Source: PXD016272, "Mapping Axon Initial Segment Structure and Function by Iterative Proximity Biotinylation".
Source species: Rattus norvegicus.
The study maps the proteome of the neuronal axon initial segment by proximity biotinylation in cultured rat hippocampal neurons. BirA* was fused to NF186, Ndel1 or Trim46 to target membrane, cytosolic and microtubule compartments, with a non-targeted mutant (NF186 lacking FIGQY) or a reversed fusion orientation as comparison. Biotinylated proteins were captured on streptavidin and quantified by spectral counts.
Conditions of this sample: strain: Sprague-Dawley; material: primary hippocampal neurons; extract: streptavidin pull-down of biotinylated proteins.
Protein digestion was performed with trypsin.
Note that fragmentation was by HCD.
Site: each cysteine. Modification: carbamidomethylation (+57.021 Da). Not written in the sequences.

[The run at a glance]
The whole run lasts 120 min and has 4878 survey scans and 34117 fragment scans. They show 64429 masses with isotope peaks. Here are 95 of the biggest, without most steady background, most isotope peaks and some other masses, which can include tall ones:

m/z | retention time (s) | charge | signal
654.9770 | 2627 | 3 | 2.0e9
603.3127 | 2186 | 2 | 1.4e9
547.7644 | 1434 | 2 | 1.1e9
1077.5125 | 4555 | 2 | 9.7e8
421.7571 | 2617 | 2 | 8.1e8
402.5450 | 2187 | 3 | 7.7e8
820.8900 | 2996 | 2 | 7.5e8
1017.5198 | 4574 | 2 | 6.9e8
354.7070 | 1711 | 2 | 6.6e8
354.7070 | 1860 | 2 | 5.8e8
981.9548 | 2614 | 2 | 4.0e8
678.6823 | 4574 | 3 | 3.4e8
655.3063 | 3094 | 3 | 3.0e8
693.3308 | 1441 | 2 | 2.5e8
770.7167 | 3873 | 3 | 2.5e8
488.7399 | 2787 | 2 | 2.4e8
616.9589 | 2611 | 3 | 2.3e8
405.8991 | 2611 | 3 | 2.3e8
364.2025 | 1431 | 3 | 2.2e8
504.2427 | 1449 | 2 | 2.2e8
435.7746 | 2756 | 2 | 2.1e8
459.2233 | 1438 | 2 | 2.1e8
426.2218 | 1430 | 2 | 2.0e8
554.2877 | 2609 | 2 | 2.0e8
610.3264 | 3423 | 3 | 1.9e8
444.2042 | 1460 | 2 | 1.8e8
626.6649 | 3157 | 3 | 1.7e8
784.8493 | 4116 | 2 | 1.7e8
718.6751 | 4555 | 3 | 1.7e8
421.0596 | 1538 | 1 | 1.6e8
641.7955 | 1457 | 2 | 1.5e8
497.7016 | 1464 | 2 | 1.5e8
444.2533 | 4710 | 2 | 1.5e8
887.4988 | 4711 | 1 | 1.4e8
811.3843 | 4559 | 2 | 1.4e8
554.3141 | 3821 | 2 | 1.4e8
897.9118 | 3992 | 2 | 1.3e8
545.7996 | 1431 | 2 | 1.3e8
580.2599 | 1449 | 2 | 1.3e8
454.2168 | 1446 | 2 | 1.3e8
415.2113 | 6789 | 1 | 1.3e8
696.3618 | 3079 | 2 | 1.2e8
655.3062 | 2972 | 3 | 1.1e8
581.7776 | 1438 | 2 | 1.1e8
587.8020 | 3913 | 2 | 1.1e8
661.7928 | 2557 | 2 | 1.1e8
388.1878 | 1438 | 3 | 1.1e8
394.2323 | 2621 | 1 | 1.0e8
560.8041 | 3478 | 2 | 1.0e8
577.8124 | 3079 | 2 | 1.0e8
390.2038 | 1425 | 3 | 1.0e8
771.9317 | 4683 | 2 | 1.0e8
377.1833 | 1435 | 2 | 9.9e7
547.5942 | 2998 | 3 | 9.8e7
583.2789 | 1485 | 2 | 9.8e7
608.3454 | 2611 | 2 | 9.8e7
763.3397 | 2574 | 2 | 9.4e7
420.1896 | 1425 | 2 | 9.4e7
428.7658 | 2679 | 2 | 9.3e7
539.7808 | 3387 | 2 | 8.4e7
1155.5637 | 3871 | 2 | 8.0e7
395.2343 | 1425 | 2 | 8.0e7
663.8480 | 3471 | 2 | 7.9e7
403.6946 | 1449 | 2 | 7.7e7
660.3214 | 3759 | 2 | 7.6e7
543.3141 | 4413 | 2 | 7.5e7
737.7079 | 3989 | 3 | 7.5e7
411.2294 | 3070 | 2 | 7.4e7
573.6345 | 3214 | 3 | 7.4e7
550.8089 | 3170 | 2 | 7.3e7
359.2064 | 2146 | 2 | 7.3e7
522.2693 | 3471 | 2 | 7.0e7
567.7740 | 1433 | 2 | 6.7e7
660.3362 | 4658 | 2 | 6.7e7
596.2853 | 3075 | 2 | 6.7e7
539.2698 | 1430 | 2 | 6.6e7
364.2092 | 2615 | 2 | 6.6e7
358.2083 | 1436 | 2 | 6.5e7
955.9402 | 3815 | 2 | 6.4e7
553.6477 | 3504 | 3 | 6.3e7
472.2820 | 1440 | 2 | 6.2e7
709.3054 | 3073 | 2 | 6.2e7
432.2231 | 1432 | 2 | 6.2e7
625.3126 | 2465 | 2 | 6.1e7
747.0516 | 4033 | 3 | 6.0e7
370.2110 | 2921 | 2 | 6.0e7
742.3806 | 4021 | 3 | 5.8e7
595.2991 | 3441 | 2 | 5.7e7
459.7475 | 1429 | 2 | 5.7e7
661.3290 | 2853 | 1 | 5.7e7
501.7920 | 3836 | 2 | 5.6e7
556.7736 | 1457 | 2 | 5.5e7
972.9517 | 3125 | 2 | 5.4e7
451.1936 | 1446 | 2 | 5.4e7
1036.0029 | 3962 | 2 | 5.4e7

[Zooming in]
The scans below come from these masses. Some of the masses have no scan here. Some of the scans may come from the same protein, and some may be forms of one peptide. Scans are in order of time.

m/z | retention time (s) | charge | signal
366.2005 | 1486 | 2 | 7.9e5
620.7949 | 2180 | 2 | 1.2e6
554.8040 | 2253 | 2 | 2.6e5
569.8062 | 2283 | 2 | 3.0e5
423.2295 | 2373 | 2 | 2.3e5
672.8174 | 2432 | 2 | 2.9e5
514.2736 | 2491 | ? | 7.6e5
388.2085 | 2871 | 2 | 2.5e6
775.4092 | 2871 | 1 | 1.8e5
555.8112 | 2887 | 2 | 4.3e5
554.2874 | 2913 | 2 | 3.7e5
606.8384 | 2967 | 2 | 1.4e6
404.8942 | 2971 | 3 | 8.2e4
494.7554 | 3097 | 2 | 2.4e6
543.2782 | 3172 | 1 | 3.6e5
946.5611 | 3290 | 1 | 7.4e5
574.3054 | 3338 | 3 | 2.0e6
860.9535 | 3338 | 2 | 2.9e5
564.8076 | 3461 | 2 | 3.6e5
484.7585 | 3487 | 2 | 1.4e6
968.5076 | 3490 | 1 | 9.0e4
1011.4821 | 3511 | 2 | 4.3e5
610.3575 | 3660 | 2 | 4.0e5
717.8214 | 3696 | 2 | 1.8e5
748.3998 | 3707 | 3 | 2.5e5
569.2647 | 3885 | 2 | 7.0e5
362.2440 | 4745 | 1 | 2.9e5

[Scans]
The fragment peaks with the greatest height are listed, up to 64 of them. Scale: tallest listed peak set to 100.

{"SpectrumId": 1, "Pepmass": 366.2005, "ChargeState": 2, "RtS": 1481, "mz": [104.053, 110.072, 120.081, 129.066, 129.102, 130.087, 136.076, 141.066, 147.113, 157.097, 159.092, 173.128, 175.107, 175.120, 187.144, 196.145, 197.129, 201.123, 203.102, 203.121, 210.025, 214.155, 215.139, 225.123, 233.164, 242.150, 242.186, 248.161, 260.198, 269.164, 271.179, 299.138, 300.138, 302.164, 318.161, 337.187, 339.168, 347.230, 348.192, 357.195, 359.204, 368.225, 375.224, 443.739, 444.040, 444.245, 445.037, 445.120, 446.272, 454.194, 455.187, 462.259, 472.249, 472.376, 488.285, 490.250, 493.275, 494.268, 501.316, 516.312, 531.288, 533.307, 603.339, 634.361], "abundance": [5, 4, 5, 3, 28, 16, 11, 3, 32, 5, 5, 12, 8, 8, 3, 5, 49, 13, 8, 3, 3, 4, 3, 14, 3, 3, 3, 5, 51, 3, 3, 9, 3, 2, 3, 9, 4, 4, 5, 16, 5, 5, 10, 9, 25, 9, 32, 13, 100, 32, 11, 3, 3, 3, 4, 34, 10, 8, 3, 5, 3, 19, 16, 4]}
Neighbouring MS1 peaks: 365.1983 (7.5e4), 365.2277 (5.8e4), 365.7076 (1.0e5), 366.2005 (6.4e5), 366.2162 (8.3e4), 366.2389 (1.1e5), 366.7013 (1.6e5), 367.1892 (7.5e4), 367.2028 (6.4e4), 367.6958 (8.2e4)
Peaks accounted for:
- 175.107: y2
- 375.224: y4
- 490.250: y5
- 603.339: y6
- 242.150: b2
- 157.097: y2-H2O
- 225.123: b2-NH3
- 339.168: b3-H2O
- 214.155: a2
- 357.195: precursor-H2O++
Plausible peptides:
- QLDSIVG - low, 55%
- other - low, 45%

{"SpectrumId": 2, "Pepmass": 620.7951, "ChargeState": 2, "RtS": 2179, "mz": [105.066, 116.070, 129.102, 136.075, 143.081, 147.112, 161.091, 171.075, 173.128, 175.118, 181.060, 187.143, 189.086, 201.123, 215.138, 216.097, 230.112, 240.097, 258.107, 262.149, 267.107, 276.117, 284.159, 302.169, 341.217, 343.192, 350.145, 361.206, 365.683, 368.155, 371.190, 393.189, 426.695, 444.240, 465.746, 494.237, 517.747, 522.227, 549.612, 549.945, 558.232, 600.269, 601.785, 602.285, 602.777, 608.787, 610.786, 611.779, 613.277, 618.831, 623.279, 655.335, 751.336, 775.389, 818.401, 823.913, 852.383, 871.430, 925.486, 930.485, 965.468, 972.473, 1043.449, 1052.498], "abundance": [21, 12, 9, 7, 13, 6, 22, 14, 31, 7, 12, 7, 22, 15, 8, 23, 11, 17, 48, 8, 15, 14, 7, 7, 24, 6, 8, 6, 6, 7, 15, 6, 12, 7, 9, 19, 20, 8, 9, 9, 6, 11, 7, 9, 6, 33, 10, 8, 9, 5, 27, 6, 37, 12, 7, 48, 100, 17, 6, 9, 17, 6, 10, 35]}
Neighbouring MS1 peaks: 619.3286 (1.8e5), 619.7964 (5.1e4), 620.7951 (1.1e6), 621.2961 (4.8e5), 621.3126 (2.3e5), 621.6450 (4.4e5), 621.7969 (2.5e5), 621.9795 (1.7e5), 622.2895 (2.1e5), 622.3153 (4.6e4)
Peaks accounted for:
- 276.117: y2
- 215.138: b2
- 343.192: b3
- 852.383: b7
- 426.695: b7++
- 965.468: b8
- 258.107: y2-H2O
- 371.190: y3-H2O
- 187.143: a2
- 611.779: precursor-H2O++
Plausible peptides:
- TLQNEHELEQ - fairly high, 85%
- other - very low, 15%

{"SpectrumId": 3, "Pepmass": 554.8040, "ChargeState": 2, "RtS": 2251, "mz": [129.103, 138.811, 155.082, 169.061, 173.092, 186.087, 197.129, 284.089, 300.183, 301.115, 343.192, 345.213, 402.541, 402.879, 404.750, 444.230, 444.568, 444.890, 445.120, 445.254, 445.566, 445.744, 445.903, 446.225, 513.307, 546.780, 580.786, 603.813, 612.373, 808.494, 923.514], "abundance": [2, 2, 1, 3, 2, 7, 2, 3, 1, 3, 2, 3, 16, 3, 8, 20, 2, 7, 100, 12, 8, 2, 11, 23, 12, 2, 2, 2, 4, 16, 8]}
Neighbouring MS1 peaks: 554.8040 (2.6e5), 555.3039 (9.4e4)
Peaks accounted for:
- 345.213: y3
- 513.307: y5
- 612.373: y6
- 808.494: y8
- 404.750: y8++
- 923.514: y9
- 186.087: b2
- 301.115: b3
- 129.103: y1-H2O
- 169.061: b2-NH3
- 284.089: b3-NH3
Plausible peptides:
- GQDPVVPAPTK - high, 99%

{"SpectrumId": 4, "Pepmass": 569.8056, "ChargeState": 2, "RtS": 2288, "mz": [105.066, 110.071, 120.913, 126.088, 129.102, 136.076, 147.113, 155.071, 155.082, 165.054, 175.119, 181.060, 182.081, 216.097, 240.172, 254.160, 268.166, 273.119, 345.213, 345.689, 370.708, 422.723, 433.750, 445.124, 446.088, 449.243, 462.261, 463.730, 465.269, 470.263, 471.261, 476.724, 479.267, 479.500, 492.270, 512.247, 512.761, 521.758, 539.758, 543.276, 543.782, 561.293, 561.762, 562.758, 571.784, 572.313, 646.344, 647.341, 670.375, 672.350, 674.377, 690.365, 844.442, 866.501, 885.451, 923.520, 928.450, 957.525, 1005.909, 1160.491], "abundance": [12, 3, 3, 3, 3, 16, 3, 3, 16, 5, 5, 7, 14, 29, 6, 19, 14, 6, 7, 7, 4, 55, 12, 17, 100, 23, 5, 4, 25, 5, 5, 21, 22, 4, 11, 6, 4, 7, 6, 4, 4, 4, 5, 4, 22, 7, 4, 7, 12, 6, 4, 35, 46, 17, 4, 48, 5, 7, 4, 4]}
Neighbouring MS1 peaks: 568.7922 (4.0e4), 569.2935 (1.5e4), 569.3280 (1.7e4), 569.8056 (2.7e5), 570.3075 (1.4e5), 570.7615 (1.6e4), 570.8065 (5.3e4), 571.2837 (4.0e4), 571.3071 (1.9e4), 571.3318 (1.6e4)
Peaks accounted for:
- 147.113: y1
- 345.213: y3
- 670.375: y6
- 866.501: y8
- 433.750: y8++
- 923.520: y9
- 462.261: y9++
- 216.097: b2
- 273.119: b3
- 129.102: y1-H2O
- 647.341: b7-H2O
- 561.293: precursor-NH3++
Plausible peptides:
- SQGPVVPEPTK - fairly high, 85%
- other - very low, 15%

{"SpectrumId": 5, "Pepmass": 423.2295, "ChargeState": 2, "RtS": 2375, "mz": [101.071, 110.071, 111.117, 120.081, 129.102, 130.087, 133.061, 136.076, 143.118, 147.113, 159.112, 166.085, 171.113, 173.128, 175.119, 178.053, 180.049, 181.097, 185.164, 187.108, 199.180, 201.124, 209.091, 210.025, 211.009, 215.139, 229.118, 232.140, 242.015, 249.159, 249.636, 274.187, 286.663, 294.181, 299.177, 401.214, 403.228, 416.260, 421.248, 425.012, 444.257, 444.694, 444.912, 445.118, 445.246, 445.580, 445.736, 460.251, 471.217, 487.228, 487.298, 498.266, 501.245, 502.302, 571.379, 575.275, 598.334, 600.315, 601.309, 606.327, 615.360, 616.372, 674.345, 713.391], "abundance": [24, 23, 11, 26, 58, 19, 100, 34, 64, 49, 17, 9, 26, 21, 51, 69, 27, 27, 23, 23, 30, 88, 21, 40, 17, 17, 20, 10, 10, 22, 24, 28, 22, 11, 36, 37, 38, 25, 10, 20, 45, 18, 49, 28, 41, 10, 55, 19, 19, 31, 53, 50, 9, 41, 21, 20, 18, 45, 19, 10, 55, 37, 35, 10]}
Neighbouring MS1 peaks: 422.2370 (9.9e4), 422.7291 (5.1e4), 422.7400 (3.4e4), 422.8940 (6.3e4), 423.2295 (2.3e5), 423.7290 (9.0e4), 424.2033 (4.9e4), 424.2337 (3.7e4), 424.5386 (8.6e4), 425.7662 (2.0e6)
Peaks accounted for: none
Plausible peptides: unassigned

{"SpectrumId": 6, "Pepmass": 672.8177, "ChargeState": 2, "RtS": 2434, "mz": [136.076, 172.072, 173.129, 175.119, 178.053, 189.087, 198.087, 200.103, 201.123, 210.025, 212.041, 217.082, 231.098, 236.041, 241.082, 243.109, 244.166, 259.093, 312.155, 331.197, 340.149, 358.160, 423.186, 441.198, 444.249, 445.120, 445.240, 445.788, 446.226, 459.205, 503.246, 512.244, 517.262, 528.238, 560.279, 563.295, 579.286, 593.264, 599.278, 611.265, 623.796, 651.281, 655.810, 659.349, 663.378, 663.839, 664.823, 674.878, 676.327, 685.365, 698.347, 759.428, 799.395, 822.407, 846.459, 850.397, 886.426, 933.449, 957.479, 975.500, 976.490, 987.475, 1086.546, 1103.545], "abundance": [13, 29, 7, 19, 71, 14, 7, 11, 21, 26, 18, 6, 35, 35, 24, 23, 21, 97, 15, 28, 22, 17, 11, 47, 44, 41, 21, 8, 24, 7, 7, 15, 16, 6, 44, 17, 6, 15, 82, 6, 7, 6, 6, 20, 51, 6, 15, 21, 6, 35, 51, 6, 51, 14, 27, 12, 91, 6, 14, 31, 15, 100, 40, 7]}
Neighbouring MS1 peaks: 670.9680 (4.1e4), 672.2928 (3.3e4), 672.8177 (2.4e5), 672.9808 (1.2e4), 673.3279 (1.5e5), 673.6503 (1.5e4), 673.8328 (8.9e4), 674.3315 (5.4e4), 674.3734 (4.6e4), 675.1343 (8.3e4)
Peaks accounted for:
- 175.119: y1
- 512.244: y4
- 599.278: y5
- 698.347: y6
- 799.395: y7
- 886.426: y8
- 987.475: y9
- 1086.546: y10
- 259.093: b2
- 358.160: b3
- 459.205: b4
- 241.082: b2-H2O
- 340.149: b3-H2O
- 441.198: b4-H2O
- 231.098: a2
- 173.129: int(VT-CO)
- 189.087: int(TS)
- 201.123: int(VT)
- 136.076: Y immonium
Plausible peptides:
- EEVTSTVSSSYR - high, 99%
Likely also present: GNAQESLDTVSPK (2+), giving b2 172.072, b3 243.109, y2 244.166, y3 331.197, y7 759.428, y8 846.459, y9 975.500

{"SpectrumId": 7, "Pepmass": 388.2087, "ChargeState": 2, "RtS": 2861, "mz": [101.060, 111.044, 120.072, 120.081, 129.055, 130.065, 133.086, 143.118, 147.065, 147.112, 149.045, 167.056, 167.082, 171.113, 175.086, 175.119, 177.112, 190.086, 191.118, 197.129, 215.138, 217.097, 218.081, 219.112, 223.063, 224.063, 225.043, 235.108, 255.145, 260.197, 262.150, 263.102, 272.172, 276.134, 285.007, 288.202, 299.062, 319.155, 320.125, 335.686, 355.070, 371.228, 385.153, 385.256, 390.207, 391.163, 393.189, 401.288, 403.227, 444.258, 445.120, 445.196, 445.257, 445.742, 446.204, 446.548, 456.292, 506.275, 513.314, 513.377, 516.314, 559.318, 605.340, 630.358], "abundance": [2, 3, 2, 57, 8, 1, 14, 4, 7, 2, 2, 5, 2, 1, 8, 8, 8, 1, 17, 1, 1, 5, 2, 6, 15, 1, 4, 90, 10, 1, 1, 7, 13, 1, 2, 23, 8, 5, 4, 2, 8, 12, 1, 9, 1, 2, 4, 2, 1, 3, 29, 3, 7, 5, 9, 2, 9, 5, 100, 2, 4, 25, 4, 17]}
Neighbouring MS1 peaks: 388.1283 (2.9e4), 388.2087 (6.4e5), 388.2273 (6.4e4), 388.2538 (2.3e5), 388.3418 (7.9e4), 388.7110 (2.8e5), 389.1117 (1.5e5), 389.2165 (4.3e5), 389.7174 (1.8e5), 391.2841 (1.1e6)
Peaks accounted for:
- 175.119: y1
- 272.172: y2
- 385.256: y3
- 456.292: y4
- 513.314: y5
- 263.102: b2
- 320.125: b3
- 391.163: b4
- 255.145: y2-NH3
- 235.108: a2
- 276.134: int(FGA)
- 120.081: F immonium
Plausible peptides:
- DFGAIPR - high, 99%

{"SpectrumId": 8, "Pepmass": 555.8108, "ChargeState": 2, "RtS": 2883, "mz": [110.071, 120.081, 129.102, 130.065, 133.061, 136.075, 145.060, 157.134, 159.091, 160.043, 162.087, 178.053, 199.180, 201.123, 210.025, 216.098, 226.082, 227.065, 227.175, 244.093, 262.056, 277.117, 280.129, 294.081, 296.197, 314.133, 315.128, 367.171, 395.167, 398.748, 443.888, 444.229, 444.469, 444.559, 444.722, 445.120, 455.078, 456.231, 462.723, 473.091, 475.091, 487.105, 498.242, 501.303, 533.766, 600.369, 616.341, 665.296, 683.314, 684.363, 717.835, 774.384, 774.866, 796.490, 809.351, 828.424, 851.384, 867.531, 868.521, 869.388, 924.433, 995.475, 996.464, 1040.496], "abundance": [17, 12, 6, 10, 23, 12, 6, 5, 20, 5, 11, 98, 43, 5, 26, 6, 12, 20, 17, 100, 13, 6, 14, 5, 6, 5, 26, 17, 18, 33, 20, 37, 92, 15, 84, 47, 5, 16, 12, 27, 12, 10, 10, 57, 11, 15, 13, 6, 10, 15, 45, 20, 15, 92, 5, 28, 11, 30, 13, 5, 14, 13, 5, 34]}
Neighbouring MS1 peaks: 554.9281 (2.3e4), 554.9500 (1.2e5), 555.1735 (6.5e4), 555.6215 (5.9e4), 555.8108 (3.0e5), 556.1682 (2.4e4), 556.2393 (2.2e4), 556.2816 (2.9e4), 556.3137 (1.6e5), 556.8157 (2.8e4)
Peaks accounted for:
- 501.303: y5
- 600.369: y6
- 796.490: y8
- 398.748: y8++
- 867.531: y9
- 244.093: b2
- 315.128: b3
- 129.102: y1-H2O
- 226.082: b2-H2O
- 227.065: b2-NH3
- 216.098: a2
- 296.197: int(PVV)
Plausible peptides:
- DQAPVVPGSLK - fairly high, 90%

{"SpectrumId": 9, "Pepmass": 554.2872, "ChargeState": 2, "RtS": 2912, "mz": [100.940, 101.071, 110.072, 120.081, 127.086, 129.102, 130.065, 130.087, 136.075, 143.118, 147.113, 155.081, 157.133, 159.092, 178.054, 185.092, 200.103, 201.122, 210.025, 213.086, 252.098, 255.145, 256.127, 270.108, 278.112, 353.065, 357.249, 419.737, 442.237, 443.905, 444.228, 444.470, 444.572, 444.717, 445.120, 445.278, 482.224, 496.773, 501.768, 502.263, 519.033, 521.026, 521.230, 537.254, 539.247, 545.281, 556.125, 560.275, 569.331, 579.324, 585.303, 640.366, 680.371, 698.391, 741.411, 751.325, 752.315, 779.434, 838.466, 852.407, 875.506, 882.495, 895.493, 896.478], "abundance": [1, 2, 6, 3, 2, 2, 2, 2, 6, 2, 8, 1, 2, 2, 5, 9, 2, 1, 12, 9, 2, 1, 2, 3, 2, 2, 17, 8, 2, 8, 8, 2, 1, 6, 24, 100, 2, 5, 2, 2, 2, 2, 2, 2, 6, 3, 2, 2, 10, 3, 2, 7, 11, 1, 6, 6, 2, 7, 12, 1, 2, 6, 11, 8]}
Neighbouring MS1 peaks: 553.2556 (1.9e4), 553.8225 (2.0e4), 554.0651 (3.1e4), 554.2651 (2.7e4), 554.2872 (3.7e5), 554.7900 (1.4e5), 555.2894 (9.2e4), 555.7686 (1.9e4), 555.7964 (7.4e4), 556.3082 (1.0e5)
Peaks accounted for:
- 147.113: y1
- 357.249: y3
- 569.331: y5
- 640.366: y6
- 741.411: y7
- 838.466: y8
- 419.737: y8++
- 895.493: y9
- 496.773: y10++
- 213.086: b2
- 270.108: b3
- 539.247: b6
- 751.325: b8
- 129.102: y1-H2O
- 130.087: y1-NH3
- 252.098: b3-H2O
- 521.230: b6-H2O
- 185.092: a2
- 545.281: precursor-H2O++
- 256.127: int(GPT)
- 482.224: int(PTAPD)
Plausible peptides:
- DPGPTAPDPLK - high, 99%

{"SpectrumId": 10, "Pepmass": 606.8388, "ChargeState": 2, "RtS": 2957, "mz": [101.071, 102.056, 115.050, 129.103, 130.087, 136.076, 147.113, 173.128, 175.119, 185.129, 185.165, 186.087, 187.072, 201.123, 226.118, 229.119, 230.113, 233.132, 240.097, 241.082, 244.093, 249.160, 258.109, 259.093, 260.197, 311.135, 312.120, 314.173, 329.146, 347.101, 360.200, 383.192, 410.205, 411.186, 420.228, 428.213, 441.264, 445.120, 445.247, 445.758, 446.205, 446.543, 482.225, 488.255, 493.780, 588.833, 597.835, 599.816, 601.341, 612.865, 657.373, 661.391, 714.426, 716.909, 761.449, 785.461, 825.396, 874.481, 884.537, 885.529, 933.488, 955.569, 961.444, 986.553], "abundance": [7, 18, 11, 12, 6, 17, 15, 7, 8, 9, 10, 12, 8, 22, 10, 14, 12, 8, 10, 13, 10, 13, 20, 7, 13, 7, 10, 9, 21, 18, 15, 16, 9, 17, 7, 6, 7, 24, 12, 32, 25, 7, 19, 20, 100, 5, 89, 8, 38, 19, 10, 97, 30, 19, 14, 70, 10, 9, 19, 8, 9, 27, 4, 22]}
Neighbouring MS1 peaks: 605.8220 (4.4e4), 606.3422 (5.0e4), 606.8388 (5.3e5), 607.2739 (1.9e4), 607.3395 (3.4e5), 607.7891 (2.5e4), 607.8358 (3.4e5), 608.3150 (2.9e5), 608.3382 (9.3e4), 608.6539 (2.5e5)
Peaks accounted for:
- 175.119: y1
- 360.200: y3
- 488.255: y4
- 601.341: y5
- 714.426: y6
- 785.461: y7
- 884.537: y8
- 955.569: y9
- 258.109: b2
- 329.146: b3
- 428.213: b4
- 240.097: b2-H2O
- 241.082: b2-NH3
- 311.135: b3-H2O
- 312.120: b3-NH3
- 410.205: b4-H2O
- 411.186: b4-NH3
- 482.225: b5-NH3
- 101.071: a1
- 230.113: a2
- 597.835: precursor-H2O++
- 102.056: E immonium
Plausible peptides:
- QEAVALLQGQR - high, 99%

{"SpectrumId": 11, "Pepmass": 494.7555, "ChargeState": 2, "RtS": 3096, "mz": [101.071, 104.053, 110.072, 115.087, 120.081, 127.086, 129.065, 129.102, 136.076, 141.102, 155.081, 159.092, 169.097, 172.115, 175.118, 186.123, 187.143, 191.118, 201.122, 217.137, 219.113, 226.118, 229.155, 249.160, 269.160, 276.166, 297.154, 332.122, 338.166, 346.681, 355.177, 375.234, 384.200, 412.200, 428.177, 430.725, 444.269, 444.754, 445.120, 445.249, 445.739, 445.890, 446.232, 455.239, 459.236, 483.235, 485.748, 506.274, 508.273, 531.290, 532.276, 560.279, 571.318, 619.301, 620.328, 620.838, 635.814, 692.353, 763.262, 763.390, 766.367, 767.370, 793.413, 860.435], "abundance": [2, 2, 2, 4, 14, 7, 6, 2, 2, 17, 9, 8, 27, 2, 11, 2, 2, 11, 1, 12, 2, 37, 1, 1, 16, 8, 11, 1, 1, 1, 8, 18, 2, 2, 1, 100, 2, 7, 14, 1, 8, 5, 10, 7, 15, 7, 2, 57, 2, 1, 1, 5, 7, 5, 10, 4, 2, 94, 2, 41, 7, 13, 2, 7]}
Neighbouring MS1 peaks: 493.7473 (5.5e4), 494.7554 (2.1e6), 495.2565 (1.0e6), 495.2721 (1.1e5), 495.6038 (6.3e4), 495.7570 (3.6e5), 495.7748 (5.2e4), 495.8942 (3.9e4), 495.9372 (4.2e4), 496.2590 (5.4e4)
Peaks accounted for:
- 175.118: y1
- 276.166: y2
- 375.234: y3
- 506.274: y4
- 692.353: y5
- 346.681: y5++
- 763.390: y6
- 860.435: y7
- 430.725: y7++
- 459.236: y8++
- 129.065: b2
- 226.118: b3
- 297.154: b4
- 483.235: b5
- 338.166: y5-NH3++
- 101.071: a2
- 269.160: a4
- 455.239: a5
- 485.748: precursor-H2O++
- 127.086: int(GP-CO)
- 141.102: int(PA-CO)
- 155.081: int(GP)
- 169.097: int(PA)
- 201.122: int(VT)
- 355.177: int(PAW)
- 412.200: int(GPAW)
- 104.053: M immonium
- 159.092: W immonium
Plausible peptides:
- AGPAWMVTR - high, 99%

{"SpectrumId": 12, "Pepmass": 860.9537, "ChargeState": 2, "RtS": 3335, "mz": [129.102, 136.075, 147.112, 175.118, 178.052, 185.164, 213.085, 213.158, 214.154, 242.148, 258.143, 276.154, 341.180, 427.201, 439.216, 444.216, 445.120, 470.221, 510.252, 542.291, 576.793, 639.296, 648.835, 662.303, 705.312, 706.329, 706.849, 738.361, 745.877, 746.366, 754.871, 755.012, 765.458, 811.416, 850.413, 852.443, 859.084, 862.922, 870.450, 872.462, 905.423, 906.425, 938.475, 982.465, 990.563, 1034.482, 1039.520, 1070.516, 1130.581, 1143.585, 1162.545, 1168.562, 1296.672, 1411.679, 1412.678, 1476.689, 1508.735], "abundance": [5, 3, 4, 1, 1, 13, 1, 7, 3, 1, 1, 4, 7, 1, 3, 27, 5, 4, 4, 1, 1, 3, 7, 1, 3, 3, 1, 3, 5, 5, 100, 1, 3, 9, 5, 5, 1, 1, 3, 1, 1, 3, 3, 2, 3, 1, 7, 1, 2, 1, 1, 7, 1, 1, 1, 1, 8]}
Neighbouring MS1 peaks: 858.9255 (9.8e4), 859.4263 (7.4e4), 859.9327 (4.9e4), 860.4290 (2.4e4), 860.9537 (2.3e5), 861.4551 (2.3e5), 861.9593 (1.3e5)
Peaks accounted for:
- 147.112: y1
- 276.154: y2
- 439.216: y3
- 510.252: y4
- 639.296: y5
- 738.361: y6
- 938.475: y8
- 1039.520: y9
- 1168.562: y10
- 1296.672: y11
- 648.835: y11++
- 1411.679: y12
- 1508.735: y13
- 754.871: y13++
- 811.416: y14++
- 213.158: b2
- 870.450: b8
- 129.102: y1-H2O
- 258.143: y2-H2O
- 746.366: y13-NH3++
- 185.164: a2
- 852.443: precursor-NH3++
- 213.085: int(PD)
- 341.180: int(PDK)
- 470.221: int(PDKE)
- 136.075: Y immonium
- 1412.678: y12 13C
Plausible peptides:
- VLPDKETSLVEAYEK - high, 99%

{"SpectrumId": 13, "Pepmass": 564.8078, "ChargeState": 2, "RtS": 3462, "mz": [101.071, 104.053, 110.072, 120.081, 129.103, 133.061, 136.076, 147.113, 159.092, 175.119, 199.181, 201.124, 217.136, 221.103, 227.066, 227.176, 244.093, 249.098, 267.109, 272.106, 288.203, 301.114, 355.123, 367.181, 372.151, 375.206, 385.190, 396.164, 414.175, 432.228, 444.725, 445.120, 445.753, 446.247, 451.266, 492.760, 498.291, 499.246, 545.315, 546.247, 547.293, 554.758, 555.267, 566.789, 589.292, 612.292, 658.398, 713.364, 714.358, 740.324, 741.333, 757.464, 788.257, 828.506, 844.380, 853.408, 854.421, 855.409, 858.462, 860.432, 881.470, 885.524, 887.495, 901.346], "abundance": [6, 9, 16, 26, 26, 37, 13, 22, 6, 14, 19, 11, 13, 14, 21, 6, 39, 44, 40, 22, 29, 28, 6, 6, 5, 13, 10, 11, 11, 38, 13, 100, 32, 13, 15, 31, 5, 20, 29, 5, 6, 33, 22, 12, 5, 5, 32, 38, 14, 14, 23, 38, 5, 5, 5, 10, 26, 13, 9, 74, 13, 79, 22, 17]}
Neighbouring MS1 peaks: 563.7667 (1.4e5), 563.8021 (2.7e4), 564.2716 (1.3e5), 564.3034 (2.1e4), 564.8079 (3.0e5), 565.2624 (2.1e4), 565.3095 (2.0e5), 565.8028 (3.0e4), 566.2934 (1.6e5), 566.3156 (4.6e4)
Peaks accounted for:
- 147.113: y1
- 375.206: y3
- 432.228: y4
- 545.315: y5
- 658.398: y6
- 757.464: y7
- 828.506: y8
- 885.524: y9
- 244.093: b2
- 301.114: b3
- 372.151: b4
- 129.103: y1-H2O
- 227.066: b2-NH3
- 355.123: b4-NH3
- 101.071: Q immonium
- 104.053: M immonium
Plausible peptides:
- DQGAVLLGPMK - high, 99%

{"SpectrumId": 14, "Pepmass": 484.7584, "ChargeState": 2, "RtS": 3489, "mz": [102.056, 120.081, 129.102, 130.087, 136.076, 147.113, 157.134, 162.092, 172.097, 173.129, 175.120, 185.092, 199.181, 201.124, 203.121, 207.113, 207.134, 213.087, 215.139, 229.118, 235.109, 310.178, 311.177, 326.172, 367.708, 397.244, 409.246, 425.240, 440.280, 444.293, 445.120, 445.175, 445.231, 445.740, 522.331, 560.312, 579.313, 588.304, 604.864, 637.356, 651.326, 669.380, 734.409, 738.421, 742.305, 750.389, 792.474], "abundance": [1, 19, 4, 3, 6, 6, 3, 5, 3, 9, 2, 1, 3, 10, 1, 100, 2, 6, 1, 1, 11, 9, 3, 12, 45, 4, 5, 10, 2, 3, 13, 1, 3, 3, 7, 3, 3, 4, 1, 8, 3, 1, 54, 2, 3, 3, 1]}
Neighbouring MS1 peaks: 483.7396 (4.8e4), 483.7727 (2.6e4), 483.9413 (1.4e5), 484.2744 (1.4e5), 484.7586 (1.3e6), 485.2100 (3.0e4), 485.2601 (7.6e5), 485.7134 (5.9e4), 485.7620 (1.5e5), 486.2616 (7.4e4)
Peaks accounted for:
- 147.113: y1
- 310.178: y2
- 409.246: y3
- 522.331: y4
- 637.356: y5
- 734.409: y6
- 367.708: y6++
- 235.109: b2
- 129.102: y1-H2O
- 130.087: y1-NH3
- 207.113: a2
- 185.092: int(PD-CO)
- 201.124: int(DI-CO)
- 213.087: int(PD)
- 229.118: int(DI)
- 326.172: int(PDI)
- 425.240: int(PDIV)
- 588.304: int(PDIVY)
- 120.081: F immonium
- 136.076: Y immonium
Plausible peptides:
- SFPDIVYK - high, 99%

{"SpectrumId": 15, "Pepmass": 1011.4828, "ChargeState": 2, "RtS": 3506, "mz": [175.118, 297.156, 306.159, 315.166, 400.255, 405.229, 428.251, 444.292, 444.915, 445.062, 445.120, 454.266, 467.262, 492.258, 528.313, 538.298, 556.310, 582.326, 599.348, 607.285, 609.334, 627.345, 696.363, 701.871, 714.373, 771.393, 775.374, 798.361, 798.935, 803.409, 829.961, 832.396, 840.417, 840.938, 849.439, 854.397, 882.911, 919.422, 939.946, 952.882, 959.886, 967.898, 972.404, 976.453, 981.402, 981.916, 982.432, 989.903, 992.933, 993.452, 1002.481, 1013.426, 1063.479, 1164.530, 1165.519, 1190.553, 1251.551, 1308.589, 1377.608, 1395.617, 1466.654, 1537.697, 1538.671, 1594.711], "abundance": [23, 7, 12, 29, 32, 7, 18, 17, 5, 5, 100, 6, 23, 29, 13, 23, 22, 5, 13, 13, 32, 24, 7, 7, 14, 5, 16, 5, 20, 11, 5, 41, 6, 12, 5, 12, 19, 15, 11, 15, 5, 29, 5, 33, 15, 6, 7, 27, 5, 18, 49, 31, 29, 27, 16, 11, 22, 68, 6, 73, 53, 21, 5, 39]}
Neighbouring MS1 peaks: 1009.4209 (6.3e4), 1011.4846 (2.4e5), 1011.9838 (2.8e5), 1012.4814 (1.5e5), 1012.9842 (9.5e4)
Peaks accounted for:
- 175.118: y1
- 306.159: y2
- 405.229: y3
- 492.258: y4
- 607.285: y5
- 775.374: y7
- 832.396: y8
- 919.422: y9
- 976.453: y10
- 1063.479: y11
- 1164.530: y12
- 1251.551: y13
- 1308.589: y14
- 1395.617: y15
- 1466.654: y16
- 1537.697: y17
- 1594.711: y18
- 854.397: y19++
- 882.911: y20++
- 315.166: b4
- 428.251: b5
- 556.310: b7
- 627.345: b8
- 714.373: b9
- 771.393: b10
- 1190.553: b15
- 1377.608: y15-H2O
- 297.156: b4-H2O
- 467.262: b6-H2O
- 538.298: b7-H2O
- 609.334: b8-H2O
- 696.363: b9-H2O
- 840.417: b11-H2O
- 400.255: a5
- 528.313: a7
- 599.348: a8
- 1002.481: precursor-H2O++
Plausible peptides:
- SGLGLGAASGSTSGSGPADSVMR - high, 99%

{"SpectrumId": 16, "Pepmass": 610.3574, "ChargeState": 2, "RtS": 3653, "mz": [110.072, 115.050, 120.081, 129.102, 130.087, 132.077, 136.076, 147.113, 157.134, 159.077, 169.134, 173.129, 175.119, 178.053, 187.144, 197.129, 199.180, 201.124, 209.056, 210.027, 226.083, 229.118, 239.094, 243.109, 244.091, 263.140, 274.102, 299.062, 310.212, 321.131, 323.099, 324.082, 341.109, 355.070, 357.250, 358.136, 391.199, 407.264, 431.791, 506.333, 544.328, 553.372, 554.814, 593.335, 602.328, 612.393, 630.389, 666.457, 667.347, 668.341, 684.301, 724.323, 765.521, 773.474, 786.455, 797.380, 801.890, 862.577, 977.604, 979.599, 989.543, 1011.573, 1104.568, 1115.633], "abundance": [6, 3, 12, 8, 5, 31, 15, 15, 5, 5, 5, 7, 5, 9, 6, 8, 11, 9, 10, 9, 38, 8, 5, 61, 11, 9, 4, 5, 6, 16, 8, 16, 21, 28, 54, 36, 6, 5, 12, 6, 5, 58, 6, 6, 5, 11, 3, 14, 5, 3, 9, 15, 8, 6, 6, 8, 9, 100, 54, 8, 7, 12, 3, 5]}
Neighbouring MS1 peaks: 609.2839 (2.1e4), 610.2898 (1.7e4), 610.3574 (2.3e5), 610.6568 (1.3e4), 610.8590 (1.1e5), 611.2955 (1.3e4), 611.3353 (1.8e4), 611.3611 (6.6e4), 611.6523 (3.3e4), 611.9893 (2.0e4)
Peaks accounted for:
- 147.113: y1
- 357.250: y3
- 553.372: y5
- 666.457: y6
- 765.521: y7
- 862.577: y8
- 431.791: y8++
- 977.604: y9
- 243.109: b2
- 358.136: b3
- 667.347: b6
- 129.102: y1-H2O
- 130.087: y1-NH3
- 544.328: y10-H2O++
- 226.083: b2-NH3
- 341.109: b3-NH3
- 169.134: int(PV-CO)
- 197.129: int(PV)
- 244.091: int(QD)
- 310.212: int(PVI)
- 407.264: int(PVIP)
- 506.333: int(PVIPV)
Plausible peptides:
- NQDPVIPVPLK - high, 99%

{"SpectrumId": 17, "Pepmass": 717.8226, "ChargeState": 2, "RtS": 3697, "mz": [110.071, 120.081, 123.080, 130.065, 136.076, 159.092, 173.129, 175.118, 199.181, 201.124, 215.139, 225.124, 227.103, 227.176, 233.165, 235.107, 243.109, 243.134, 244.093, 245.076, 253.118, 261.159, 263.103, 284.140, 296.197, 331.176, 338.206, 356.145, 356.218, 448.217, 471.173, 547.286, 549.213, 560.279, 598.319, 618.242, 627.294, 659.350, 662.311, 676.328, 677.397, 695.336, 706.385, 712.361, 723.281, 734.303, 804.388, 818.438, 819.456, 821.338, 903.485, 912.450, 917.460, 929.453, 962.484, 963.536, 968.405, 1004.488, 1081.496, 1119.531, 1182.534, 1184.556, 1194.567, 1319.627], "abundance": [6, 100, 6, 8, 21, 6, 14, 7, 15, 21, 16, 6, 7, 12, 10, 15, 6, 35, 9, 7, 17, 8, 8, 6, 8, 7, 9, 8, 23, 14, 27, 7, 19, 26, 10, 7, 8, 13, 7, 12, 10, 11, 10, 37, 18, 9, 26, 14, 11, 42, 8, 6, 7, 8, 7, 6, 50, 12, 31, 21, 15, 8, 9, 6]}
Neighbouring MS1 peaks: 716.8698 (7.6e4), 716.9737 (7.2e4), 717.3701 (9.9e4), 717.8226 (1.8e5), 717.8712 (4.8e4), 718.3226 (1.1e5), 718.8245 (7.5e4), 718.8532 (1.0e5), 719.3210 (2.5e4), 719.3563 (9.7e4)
Peaks accounted for:
- 253.118: y2
- 723.281: y6
- 227.176: b2
- 598.319: b5
- 712.361: b6
- 1182.534: b10
- 235.107: y2-H2O
- 695.336: b6-NH3
- 199.181: a2
- 356.145: int(PEE)
- 471.173: int(PEED)
- 618.242: int(PEEDF)
- 120.081: F immonium
Plausible peptides:
- LLDQQNPEEDFS - fairly high, 90%

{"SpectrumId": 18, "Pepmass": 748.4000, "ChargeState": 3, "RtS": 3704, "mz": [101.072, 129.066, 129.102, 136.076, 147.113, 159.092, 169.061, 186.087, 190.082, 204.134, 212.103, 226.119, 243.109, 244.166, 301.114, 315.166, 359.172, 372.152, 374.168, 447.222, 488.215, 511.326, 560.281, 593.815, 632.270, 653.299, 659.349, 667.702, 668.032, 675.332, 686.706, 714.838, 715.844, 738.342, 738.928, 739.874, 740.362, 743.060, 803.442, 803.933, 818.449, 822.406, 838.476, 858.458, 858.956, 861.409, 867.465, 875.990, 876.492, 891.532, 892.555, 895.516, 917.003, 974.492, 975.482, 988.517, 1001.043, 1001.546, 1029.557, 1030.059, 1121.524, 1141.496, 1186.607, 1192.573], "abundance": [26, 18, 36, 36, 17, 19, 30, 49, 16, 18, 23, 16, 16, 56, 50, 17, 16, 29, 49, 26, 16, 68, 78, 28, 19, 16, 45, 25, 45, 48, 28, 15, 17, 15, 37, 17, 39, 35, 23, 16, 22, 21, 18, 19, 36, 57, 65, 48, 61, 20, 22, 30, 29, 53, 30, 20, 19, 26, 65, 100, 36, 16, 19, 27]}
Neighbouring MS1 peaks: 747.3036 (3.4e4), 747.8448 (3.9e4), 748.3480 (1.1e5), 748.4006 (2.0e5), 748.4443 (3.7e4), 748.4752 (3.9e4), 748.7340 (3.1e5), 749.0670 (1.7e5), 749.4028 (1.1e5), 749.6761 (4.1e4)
Peaks accounted for:
- 147.113: y1
- 244.166: y2
- 511.326: y5
- 838.476: y8
- 895.516: y9
- 738.928: y14++
- 803.442: y15++
- 867.465: y16++
- 917.003: y17++
- 1001.043: y19++
- 667.702: y19+++
- 1029.557: y20++
- 686.706: y20+++
- 186.087: b2
- 243.109: b3
- 129.102: y1-H2O
- 858.458: y16-H2O++
- 858.956: y16-NH3++
- 169.061: b2-NH3
- 226.119: int(GPA)
- 301.114: int(DQG)
- 101.072: Q immonium
- 668.032: y19+++ 13C
- 1001.546: y19++ 13C
- 1030.059: y20++ 13C
Plausible peptides:
- GQGPAVQEPLKDQGPMVPGLPK - high, 99%

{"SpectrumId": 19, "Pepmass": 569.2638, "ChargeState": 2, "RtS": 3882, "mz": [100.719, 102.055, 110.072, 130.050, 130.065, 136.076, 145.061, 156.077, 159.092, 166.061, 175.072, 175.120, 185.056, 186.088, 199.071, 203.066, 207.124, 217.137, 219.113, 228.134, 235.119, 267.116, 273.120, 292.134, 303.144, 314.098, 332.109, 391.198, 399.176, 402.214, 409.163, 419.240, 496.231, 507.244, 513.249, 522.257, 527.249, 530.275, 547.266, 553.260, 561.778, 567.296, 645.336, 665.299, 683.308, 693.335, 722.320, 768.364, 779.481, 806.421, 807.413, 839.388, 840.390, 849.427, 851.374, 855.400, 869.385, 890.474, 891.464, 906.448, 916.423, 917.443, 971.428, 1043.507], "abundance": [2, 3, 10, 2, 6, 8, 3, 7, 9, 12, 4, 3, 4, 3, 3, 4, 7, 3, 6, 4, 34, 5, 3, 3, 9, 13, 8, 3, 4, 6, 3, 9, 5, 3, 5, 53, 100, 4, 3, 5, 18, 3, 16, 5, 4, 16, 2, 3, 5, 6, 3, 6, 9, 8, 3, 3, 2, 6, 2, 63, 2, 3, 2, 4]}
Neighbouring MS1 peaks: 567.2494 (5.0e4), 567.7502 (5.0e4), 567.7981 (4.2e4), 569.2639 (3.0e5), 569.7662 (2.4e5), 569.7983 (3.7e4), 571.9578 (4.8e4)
Peaks accounted for:
- 156.077: y1
- 303.144: y2
- 402.214: y3
- 530.275: y4
- 693.335: y5
- 806.421: y6
- 203.066: b2
- 332.109: b3
- 513.249: y4-NH3
- 185.056: b2-H2O
- 314.098: b3-H2O
- 175.072: a2
- 102.055: E immonium
- 110.072: H immonium
- 136.076: Y immonium
Plausible peptides:
- DSELYQVFH - high, 99%

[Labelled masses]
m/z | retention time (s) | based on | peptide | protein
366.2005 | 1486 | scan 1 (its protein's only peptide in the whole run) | QLDSIVG (uncertain) | KRT6A of Homo sapiens (or a close relative), a contaminant, if the peptide is right (rests on one peptide)
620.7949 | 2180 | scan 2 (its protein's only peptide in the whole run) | TLQNEHELEQ | Zbtb49 (rests on one peptide)
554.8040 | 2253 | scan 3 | GQDPVVPAPTK | Map6
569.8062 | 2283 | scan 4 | SQGPVVPEPTK | Map6
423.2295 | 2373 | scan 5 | not assigned | -
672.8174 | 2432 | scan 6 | EEVTSTVSSSYR | Map6
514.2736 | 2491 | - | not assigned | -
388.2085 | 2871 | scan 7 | DFGAIPR | Dpysl5
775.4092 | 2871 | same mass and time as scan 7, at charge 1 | DFGAIPR | Dpysl5
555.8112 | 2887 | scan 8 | DQAPVVPGSLK | Map6
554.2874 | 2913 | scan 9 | DPGPTAPDPLK | Map6
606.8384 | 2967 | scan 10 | QEAVALLQGQR | Crk
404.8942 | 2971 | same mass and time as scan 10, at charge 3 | QEAVALLQGQR | Crk
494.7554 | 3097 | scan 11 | AGPAWMVTR | Map6
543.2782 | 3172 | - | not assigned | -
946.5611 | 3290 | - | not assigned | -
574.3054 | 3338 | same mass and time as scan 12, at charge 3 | VLPDKETSLVEAYEK | Dpysl5
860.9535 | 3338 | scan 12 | VLPDKETSLVEAYEK | Dpysl5
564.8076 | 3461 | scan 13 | DQGAVLLGPMK | Map6
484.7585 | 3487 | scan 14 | SFPDIVYK | Dpysl5
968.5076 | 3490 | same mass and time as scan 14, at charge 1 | SFPDIVYK | Dpysl5
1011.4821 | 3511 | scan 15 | SGLGLGAASGSTSGSGPADSVMR | Map6
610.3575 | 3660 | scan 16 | NQDPVIPVPLK | Map6
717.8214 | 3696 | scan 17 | LLDQQNPEEDFS | Crk
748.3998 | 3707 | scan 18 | GQGPAVQEPLKDQGPMVPGLPK | Map6
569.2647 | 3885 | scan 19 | DSELYQVFH | Dpysl5
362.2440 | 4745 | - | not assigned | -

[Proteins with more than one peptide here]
- Scans 3, 4, 6, 8, 9, 11, 13, 15, 16 and 18: 10 peptides of Microtubule-associated protein 6 (Map6, Q63560). These scans cover residues 98-120, 239-247, 466-477, 646-678, 690-700, 842-852 and 887-919 of its 952 residues.
- Scans 7, 12, 14 and 19: 4 peptides of Dihydropyrimidinase-related protein 5 (Dpysl5, Q9JHU0). These scans cover residues 101-115, 171-179, 183-189 and 466-473 of its 564 residues.
- Scans 10 and 17: 2 peptides of Adapter molecule crk (Crk, Q63768). These scans cover residues 21-31 and 293-304 of its 304 residues.